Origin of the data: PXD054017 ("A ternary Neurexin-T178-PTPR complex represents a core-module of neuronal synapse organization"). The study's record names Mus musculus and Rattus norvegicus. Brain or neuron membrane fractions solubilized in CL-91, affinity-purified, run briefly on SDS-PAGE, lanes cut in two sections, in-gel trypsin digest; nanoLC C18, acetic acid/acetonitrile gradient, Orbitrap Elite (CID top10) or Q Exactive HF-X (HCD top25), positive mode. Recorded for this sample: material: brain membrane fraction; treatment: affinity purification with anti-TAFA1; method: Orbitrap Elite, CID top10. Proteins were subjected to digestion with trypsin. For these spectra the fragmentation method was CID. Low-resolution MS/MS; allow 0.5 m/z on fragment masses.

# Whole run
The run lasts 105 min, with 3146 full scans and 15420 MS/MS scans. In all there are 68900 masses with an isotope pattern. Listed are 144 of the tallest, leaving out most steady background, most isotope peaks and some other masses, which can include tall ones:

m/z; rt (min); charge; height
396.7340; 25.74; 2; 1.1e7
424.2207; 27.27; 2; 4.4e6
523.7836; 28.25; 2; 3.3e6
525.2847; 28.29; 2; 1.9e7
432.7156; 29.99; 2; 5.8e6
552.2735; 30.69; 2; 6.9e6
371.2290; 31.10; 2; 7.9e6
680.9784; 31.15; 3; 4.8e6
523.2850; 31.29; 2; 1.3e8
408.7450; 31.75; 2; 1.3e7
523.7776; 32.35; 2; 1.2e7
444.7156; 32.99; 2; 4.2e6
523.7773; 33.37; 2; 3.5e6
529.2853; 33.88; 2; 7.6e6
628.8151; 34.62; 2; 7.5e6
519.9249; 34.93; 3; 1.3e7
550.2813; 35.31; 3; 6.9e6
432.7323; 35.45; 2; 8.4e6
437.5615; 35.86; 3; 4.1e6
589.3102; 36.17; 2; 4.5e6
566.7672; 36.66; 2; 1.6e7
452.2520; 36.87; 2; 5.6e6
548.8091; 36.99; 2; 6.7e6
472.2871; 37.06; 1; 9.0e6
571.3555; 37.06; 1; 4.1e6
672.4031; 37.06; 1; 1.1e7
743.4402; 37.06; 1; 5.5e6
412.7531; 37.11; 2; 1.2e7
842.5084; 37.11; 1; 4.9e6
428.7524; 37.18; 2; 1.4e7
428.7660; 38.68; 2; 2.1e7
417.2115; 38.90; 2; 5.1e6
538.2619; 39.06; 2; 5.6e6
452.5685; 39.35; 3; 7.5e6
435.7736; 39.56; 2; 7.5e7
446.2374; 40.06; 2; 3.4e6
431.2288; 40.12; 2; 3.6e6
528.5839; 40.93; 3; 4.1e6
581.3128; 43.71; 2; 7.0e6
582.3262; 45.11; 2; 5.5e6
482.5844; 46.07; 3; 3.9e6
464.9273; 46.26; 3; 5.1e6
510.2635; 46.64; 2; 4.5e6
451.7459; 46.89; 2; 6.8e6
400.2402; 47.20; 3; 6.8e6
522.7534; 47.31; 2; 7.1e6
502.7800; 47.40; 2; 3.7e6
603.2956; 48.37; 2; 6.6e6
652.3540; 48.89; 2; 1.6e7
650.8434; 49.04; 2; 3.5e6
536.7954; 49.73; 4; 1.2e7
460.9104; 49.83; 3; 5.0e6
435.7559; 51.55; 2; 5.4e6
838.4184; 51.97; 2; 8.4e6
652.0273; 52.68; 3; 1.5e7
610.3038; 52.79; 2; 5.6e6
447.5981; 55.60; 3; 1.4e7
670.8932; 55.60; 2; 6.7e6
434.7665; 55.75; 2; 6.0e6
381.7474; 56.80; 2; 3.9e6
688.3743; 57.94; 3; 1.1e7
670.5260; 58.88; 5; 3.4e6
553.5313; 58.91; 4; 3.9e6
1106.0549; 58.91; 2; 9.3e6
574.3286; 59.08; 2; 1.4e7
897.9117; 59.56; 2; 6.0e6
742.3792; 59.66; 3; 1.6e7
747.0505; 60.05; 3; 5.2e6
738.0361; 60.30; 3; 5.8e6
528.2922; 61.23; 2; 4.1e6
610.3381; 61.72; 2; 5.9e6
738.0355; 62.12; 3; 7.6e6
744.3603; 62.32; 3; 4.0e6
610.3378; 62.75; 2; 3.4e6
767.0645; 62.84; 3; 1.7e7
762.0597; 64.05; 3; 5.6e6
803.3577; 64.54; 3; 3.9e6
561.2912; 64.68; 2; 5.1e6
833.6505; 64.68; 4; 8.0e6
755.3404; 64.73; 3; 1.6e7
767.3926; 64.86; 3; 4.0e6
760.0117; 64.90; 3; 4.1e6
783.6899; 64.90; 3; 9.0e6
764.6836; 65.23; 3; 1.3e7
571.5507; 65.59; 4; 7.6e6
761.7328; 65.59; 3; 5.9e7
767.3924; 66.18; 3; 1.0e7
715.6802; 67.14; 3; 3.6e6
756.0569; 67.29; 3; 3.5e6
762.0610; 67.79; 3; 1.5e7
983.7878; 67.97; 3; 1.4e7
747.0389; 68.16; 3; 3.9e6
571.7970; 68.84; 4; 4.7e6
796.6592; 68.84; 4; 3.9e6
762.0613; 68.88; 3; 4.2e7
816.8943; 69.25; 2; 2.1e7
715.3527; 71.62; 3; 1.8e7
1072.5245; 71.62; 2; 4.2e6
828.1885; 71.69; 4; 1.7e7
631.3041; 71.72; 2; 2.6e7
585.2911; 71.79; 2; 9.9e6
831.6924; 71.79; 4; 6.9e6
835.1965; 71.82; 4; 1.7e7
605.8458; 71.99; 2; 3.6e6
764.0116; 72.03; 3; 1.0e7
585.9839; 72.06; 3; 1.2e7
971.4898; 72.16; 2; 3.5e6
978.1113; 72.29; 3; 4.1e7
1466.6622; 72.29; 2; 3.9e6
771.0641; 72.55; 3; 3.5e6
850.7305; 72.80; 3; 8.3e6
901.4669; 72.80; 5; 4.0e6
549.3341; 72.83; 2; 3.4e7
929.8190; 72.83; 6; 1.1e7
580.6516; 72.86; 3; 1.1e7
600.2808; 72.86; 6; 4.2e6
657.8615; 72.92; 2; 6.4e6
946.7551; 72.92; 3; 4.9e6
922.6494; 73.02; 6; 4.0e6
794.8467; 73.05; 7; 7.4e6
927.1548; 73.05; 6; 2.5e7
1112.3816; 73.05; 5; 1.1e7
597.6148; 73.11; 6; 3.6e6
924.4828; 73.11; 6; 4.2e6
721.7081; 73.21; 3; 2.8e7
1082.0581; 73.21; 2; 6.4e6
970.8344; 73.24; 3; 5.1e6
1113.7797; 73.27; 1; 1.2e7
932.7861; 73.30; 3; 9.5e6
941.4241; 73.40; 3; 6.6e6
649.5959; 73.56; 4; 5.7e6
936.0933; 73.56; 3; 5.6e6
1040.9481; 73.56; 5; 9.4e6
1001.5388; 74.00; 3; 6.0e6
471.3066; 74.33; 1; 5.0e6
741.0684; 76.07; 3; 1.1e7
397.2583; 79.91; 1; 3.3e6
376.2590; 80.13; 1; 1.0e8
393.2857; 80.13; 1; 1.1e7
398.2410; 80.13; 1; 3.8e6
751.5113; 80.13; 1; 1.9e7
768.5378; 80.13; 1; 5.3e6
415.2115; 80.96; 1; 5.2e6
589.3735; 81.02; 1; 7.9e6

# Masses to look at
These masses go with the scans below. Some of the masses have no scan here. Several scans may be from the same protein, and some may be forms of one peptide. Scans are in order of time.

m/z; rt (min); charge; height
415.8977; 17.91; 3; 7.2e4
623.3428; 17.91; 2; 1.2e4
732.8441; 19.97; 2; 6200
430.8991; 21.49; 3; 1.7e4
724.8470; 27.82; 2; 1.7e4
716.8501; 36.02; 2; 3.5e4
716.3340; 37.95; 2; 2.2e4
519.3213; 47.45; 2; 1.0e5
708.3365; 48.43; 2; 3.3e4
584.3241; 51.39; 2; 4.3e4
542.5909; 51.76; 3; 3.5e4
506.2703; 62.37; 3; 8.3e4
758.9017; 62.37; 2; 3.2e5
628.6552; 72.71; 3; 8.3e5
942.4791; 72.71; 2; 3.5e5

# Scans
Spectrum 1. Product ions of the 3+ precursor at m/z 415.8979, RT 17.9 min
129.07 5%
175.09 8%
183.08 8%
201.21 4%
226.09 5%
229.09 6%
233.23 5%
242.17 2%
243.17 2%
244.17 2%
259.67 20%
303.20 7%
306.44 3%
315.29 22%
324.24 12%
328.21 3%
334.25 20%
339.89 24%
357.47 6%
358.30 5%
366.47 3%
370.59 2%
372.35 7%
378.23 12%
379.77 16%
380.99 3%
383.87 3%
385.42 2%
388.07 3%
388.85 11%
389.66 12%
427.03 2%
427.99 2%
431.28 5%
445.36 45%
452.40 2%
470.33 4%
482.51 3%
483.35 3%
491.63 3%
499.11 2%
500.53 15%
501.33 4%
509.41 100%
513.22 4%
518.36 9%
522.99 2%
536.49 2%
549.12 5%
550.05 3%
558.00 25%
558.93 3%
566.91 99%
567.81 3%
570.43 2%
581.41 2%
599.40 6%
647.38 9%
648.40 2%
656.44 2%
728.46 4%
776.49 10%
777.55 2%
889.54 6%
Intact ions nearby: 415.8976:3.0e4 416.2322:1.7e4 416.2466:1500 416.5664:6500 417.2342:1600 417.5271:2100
Proposed peptides:
* LDKIEESQKR (high)
From: Protein FAM81A (Fam81a, Q3UXZ6)
Marked peaks: 175.09 (y1), 201.21 (a2), 229.09 (b2), 259.67 (y6 3+ or y4 2+), 303.20 (y2), 315.29 (y5-H2O 2+), 324.24 (y5 2+), 334.25 (y8-H2O 3+ or y8-NH3 3+), 378.23 (y9 3+), 379.77 (y6-H2O 2+), 388.85 (y6 2+), 431.28 (y3), 445.36 (y7 2+), 470.33 (b4), 500.53 (y8-H2O 2+ or y4-H2O), 509.41 (y8 2+), 518.36 (y4), 536.49 (b9 2+), 558.00 (y9-H2O 2+), 566.91 (y9 2+), 599.40 (b5), 647.38 (y5), 648.40 (y5 13C), 728.46 (b6), 776.49 (y6), 777.55 (y6 13C), 889.54 (y7)

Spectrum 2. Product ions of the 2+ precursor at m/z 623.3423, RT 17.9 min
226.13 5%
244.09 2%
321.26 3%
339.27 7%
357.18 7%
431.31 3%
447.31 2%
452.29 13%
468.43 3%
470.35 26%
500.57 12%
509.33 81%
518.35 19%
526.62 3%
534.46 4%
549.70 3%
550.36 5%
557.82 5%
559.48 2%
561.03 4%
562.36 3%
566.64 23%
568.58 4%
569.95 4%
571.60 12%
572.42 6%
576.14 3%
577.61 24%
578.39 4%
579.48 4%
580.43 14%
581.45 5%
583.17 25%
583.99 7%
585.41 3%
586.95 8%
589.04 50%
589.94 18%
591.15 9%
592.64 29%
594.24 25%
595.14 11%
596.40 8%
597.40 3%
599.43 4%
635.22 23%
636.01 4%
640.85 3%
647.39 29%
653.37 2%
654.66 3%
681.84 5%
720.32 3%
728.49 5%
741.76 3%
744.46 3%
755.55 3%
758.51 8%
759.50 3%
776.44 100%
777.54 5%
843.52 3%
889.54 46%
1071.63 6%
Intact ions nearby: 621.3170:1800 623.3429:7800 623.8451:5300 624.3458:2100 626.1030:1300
The same neutral mass as scan 1, at another charge and at about the same time. Shared peaks include that scan's b5, b6, y3, y4, y5, y6, y7 and y8 2+.
Proposed peptides:
* LDKIEESQKR (high)
From: Protein FAM81A (Fam81a, Q3UXZ6)
Marked peaks: 339.27 (b3-H2O), 357.18 (b3), 431.31 (y3), 452.29 (b4-H2O), 470.35 (b4), 500.57 (y8-H2O 2+), 509.33 (y8 2+), 518.35 (y4), 599.43 (b5), 647.39 (y5), 728.49 (b6), 758.51 (y6-H2O), 776.44 (y6), 777.54 (y6 13C), 889.54 (y7), 1071.63 (b9)

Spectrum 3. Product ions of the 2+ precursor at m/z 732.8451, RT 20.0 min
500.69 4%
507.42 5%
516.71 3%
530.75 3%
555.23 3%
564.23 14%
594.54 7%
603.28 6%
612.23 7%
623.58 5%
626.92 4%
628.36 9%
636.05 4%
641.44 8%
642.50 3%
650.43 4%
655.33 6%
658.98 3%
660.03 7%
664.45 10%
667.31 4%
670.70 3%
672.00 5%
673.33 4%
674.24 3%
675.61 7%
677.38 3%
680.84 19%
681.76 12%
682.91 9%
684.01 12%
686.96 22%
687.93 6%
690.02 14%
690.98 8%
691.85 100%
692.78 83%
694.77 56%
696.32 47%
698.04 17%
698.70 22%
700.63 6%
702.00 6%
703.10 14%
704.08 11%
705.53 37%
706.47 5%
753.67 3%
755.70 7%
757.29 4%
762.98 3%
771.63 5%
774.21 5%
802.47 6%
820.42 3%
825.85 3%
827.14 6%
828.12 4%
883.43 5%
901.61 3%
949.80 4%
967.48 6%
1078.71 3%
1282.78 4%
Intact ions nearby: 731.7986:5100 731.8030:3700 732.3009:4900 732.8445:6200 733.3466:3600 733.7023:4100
Proposed peptides:
* QIQQM[Oxidation]QKPETAM[Oxidation] (high)
From: Protein FAM81A (Fam81a, Q3UXZ6)
Marked peaks: 564.23 (y5), 628.36 (b5-NH3), 802.47 (y7-H2O), 820.42 (y7), 883.43 (b7-H2O), 901.61 (b7), 967.48 (y8)

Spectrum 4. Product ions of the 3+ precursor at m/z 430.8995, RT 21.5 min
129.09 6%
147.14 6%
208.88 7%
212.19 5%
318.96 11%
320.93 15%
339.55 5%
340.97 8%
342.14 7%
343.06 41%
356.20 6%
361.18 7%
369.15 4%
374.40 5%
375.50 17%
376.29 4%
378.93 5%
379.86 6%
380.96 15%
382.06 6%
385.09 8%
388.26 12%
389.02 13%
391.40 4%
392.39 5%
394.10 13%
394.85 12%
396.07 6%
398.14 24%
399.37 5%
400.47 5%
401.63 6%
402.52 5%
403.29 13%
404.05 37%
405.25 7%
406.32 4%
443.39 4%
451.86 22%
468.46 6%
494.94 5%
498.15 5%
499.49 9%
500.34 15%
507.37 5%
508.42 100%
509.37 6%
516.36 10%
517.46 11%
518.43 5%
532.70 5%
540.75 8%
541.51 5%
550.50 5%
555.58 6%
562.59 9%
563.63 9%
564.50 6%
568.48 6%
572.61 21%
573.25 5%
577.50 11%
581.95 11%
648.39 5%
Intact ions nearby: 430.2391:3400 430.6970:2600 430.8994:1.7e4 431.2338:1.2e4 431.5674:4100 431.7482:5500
Proposed peptides:
* M[Oxidation]KLDRDQLQK (high)
From: Protein FAM81A (Fam81a, Q3UXZ6)
Marked peaks: 147.14 (y1), 361.18 (a3), 388.26 (y3), 394.10 (y6 2+), 451.86 (y7 2+), 508.42 (y8 2+), 516.36 (y4), 572.61 (y9 2+ or b9 2+)

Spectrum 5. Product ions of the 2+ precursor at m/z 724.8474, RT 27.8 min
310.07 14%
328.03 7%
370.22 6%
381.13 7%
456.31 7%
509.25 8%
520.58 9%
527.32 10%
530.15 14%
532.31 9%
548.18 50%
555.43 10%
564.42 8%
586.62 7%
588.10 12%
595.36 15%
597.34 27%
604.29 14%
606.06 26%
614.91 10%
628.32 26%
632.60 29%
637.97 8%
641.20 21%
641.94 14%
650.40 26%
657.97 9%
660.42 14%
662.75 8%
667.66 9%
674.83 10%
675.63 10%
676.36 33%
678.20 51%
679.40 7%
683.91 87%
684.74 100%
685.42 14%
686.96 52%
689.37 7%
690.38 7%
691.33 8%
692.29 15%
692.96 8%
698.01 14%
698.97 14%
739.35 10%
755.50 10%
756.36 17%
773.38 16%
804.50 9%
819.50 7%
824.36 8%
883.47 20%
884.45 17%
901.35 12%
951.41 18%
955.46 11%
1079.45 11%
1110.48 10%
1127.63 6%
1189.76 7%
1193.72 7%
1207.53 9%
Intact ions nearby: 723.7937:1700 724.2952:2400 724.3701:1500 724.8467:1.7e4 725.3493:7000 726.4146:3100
Against scan 3, this peptide measures about 16.00 Da lighter. The peaks in common include that scan's b7. Shifted by that mass: that scan's y5 to 548.18, y7 to 804.50, y8 to 951.41.
Proposed peptides:
* QIQQM[Oxidation]QKPETAM (high)
From: Protein FAM81A (Fam81a, Q3UXZ6)
Marked peaks: 370.22 (b3), 530.15 (y5-H2O), 548.18 (y5), 604.29 (y10 2+), 628.32 (b5-NH3), 676.36 (y6), 756.36 (b6-NH3), 773.38 (b6), 804.50 (y7), 883.47 (b7-H2O), 901.35 (b7), 951.41 (y8), 1079.45 (y9), 1110.48 (b9-NH3), 1127.63 (b9), 1207.53 (y10)

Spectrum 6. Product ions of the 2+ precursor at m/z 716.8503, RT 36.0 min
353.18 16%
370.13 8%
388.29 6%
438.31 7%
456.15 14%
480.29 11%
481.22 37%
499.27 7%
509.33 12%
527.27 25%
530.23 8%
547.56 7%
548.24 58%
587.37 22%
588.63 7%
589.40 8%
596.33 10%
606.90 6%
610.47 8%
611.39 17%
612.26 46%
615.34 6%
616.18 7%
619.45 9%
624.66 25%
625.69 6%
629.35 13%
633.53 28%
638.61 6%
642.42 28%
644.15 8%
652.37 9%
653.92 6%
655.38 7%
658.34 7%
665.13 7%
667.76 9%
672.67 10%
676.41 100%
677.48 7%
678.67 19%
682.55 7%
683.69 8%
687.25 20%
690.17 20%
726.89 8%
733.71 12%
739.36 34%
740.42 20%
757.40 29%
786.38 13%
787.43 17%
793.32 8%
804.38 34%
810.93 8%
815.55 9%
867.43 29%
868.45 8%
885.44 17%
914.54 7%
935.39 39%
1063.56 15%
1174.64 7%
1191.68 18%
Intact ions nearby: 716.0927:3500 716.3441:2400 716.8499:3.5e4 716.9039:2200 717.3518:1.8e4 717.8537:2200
Compared with scan 5, this peptide measures about 15.99 Da lighter. The peaks in common include that scan's b3, y5, y6 and y7. Shifted by that mass: that scan's b6 to 757.40, b7 to 885.44, y8 to 935.39, y9 to 1063.56, y10 to 1191.68.
Proposed peptides:
* QIQQMQKPETAM (high)
From: Protein FAM81A (Fam81a, Q3UXZ6)
Marked peaks: 353.18 (b3-NH3), 370.13 (b3), 480.29 (b4-H2O), 481.22 (b4-NH3), 530.23 (y5-H2O), 548.24 (y5), 596.33 (y10 2+), 606.90 (b10 2+), 611.39 (b5-H2O), 612.26 (b5-NH3), 629.35 (b5), 642.42 (b11 2+), 658.34 (y6-H2O), 676.41 (y6), 677.48 (y6 13C), 739.36 (b6-H2O), 740.42 (b6-H2O 13C), 757.40 (b6), 786.38 (y7-H2O), 787.43 (y7-NH3), 804.38 (y7), 867.43 (b7-H2O), 885.44 (b7), 935.39 (y8), 1063.56 (y9), 1174.64 (y10-NH3), 1191.68 (y10)

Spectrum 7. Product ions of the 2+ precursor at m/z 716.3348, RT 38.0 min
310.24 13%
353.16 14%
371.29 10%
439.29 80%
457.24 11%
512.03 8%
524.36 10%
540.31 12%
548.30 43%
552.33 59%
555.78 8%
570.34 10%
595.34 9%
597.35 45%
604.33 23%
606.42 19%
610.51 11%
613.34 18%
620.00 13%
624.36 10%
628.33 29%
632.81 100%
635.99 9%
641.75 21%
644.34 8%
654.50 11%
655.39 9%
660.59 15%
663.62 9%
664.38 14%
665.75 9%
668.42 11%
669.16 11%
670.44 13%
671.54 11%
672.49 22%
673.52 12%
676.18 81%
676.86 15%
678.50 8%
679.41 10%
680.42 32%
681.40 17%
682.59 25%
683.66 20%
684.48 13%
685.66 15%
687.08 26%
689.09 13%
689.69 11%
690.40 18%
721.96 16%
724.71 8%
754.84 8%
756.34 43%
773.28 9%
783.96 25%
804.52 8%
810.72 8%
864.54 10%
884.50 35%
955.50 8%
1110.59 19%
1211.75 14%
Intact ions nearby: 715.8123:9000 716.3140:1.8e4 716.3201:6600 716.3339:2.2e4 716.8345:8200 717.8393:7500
Compared with scan 5, the neutral mass is about 17.03 Da lighter. The peaks in common include that scan's y5, y7 and y10 2+. Moved by the same mass: that scan's b3 to 353.16, b6 to 756.34, b7 to 884.50, b9 to 1110.59.
Proposed peptides:
* [Gln->pyro-Glu]-QIQQM[Oxidation]QKPETAM (high)
From: Protein FAM81A (Fam81a, Q3UXZ6)
Marked peaks: 353.16 (b3), 540.31 (y9 2+), 548.30 (y5), 555.78 (b9 2+), 604.33 (y10 2+), 628.33 (b5), 756.34 (b6), 804.52 (y7), 884.50 (b7), 1110.59 (b9), 1211.75 (b10)

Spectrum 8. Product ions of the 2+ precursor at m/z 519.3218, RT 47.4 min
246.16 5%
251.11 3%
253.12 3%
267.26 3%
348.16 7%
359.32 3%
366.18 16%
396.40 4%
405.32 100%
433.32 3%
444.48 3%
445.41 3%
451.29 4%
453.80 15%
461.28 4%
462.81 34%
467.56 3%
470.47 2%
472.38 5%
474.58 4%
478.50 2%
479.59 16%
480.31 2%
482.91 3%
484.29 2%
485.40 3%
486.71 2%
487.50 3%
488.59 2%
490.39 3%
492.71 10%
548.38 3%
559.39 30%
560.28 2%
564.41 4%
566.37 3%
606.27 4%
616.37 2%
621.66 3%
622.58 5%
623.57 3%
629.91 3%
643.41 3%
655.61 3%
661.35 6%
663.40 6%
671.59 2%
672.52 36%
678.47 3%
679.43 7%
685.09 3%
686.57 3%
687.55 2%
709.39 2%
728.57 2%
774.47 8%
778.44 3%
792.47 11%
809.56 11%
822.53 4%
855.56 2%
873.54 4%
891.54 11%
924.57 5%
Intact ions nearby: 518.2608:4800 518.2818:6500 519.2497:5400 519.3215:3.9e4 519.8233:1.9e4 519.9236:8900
Proposed peptides:
* IDHLSLIVK (high)
From: Protein FAM81A (Fam81a, Q3UXZ6)
Marked peaks: 246.16 (y2), 348.16 (b3-H2O), 359.32 (y3), 366.18 (b3), 405.32 (y7 2+), 451.29 (a4), 453.80 (y8-H2O 2+), 461.28 (b4-H2O), 462.81 (y8 2+), 472.38 (y4), 548.38 (b5-H2O), 559.39 (y5), 560.28 (y5 13C), 566.37 (b5), 661.35 (b6-H2O), 672.52 (y6), 679.43 (b6), 774.47 (b7-H2O), 792.47 (b7), 809.56 (y7), 873.54 (b8-H2O), 891.54 (b8), 924.57 (y8)

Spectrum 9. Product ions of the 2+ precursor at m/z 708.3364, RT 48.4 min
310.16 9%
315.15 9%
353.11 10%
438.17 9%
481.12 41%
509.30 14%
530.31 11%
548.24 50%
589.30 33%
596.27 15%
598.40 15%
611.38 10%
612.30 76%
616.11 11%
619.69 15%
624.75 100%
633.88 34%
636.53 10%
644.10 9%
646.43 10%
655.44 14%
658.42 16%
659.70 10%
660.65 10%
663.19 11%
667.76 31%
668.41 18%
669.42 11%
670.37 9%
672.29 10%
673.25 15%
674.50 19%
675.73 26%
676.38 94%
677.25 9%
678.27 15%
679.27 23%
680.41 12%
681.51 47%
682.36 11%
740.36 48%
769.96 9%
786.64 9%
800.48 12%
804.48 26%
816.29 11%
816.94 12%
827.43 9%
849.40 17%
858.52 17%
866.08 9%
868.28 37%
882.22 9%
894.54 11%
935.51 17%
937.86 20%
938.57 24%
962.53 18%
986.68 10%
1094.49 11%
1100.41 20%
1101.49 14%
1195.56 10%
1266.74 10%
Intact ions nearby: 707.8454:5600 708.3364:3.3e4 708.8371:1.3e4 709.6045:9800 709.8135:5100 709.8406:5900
Against scan 7, this peptide measures about 16.00 Da lighter. Shared peaks include that scan's b3, y5 and y7. Shifted by that mass, divided by the ion's charge: scan 7's b5 to 612.30, b6 to 740.36, b9 to 1094.49, b10 to 1195.56, y10 2+ to 596.27.
Proposed peptides:
* [Gln->pyro-Glu]-QIQQMQKPETAM (high)
From: Protein FAM81A (Fam81a, Q3UXZ6)
Marked peaks: 353.11 (b3), 481.12 (b4), 548.24 (y5), 596.27 (y10 2+), 612.30 (b5), 633.88 (b11 2+), 676.38 (y6), 677.25 (y6 13C), 740.36 (b6), 804.48 (y7), 935.51 (y8), 1094.49 (b9), 1195.56 (b10), 1266.74 (b11)

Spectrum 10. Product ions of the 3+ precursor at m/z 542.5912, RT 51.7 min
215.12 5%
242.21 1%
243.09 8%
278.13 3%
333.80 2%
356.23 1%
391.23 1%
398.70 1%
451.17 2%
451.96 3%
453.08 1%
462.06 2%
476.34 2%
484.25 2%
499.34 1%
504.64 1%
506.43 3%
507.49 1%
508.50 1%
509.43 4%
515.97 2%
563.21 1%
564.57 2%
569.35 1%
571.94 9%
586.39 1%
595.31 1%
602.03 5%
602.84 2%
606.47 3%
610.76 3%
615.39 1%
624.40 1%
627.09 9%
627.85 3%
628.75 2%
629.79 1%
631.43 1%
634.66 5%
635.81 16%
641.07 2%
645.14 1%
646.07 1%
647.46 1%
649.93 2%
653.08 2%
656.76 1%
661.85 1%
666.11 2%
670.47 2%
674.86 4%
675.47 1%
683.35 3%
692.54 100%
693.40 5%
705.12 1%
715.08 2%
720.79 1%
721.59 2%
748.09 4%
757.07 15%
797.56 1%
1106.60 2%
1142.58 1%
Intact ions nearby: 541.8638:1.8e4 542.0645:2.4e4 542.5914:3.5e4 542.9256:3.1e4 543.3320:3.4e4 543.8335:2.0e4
Proposed peptides:
* LELQMTEDMKEMK (high)
From: Protein FAM81A (Fam81a, Q3UXZ6)
Marked peaks: 215.12 (a2), 243.09 (b2), 278.13 (y2), 506.43 (y8 2+), 571.94 (y9 2+), 610.76 (b10 2+), 627.09 (y10-H2O 2+ or y10-NH3 2+), 635.81 (y10 2+), 674.86 (b11 2+), 683.35 (y11-H2O 2+), 692.54 (y11 2+), 757.07 (y12 2+)

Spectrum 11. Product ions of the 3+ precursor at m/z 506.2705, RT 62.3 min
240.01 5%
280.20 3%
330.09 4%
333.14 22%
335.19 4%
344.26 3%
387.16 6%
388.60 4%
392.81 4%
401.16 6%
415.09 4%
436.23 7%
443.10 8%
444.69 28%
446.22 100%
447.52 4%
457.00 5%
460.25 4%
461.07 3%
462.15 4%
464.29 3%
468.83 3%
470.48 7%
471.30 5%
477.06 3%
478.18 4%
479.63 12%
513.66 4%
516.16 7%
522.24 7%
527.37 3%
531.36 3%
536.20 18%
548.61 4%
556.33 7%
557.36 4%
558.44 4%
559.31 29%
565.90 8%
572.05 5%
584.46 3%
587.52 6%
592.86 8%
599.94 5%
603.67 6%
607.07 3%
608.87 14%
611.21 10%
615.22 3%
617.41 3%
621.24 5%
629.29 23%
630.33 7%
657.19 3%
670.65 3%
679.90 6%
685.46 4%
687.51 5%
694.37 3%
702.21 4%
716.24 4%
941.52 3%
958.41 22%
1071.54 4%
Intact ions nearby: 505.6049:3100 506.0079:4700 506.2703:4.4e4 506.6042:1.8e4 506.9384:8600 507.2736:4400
Proposed peptides:
* GTVEELSNQILSAR (high)
From: Protein FAM81A (Fam81a, Q3UXZ6)
Marked peaks: 333.14 (y3), 387.16 (b4), 401.16 (y7 2+), 444.69 (y8 2+), 446.22 (y4), 479.63 (b9 2+), 516.16 (b5), 536.20 (b10 2+), 559.31 (y5), 565.90 (y10 2+), 611.21 (b6-H2O), 629.29 (b6), 679.90 (y12 2+), 687.51 (y6), 716.24 (b7), 958.41 (b9), 1071.54 (b10)

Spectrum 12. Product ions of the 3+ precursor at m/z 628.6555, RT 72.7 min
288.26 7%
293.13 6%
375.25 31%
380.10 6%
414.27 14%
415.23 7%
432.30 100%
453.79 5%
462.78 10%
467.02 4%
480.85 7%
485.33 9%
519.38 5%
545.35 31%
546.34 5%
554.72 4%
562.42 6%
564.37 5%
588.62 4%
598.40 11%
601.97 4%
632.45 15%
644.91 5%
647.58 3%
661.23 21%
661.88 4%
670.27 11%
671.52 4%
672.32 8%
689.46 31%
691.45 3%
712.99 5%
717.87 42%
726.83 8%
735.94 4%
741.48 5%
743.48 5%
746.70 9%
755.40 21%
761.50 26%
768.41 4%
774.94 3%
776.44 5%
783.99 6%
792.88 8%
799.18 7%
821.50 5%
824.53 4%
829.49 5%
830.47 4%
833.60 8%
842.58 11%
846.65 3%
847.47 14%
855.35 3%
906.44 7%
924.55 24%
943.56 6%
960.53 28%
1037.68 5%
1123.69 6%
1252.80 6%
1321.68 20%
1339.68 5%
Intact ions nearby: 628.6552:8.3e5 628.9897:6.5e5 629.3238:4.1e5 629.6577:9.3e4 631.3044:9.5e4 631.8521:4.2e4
Proposed peptides:
* AEVNAGFSAIYESIGSLR (high)
From: Protein FAM81A (Fam81a, Q3UXZ6)
Marked peaks: 288.26 (y2), 375.25 (y3), 414.27 (b4), 432.30 (y4), 462.78 (y8 2+), 480.85 (b10 2+), 485.33 (b5), 519.38 (y9 2+), 545.35 (y5), 546.34 (y5 13C), 562.42 (b11 2+), 598.40 (y11 2+), 632.45 (y6), 670.27 (b13 2+), 689.46 (b7), 717.87 (b14-H2O 2+), 735.94 (y14 2+), 743.48 (y7-H2O), 746.70 (b15-H2O 2+), 755.40 (b15 2+), 761.50 (y7), 776.44 (b8), 792.88 (y15 2+), 829.49 (b9-H2O), 842.58 (y16 2+), 847.47 (b9), 924.55 (y8), 943.56 (b10-NH3), 960.53 (b10), 1037.68 (y9), 1123.69 (b11), 1252.80 (b12), 1321.68 (b13-H2O), 1339.68 (b13)

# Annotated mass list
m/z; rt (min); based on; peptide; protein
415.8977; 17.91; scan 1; LDKIEESQKR; Fam81a
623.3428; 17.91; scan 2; LDKIEESQKR; Fam81a
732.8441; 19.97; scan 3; QIQQM[Oxidation]QKPETAM[Oxidation]; Fam81a
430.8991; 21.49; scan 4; M[Oxidation]KLDRDQLQK; Fam81a
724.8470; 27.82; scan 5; QIQQM[Oxidation]QKPETAM; Fam81a
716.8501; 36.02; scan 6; QIQQMQKPETAM; Fam81a
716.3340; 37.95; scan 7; [Gln->pyro-Glu]-QIQQM[Oxidation]QKPETAM; Fam81a
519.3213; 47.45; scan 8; IDHLSLIVK; Fam81a
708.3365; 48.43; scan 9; [Gln->pyro-Glu]-QIQQMQKPETAM; Fam81a
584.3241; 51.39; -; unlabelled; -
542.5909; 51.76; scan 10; LELQMTEDMKEMK; Fam81a
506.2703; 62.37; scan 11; GTVEELSNQILSAR; Fam81a
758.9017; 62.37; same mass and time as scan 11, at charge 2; GTVEELSNQILSAR; Fam81a
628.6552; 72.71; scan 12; AEVNAGFSAIYESIGSLR; Fam81a
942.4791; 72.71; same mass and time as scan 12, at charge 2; AEVNAGFSAIYESIGSLR; Fam81a

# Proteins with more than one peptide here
- Scans 1, 2, 3, 4, 5, 6, 7, 8, 9, 10, 11 and 12: 7 peptides of Protein FAM81A (Fam81a, Q3UXZ6). These scans cover residues 217-230, 248-256, 277-286, 306-336 and 343-364 of its 364 residues.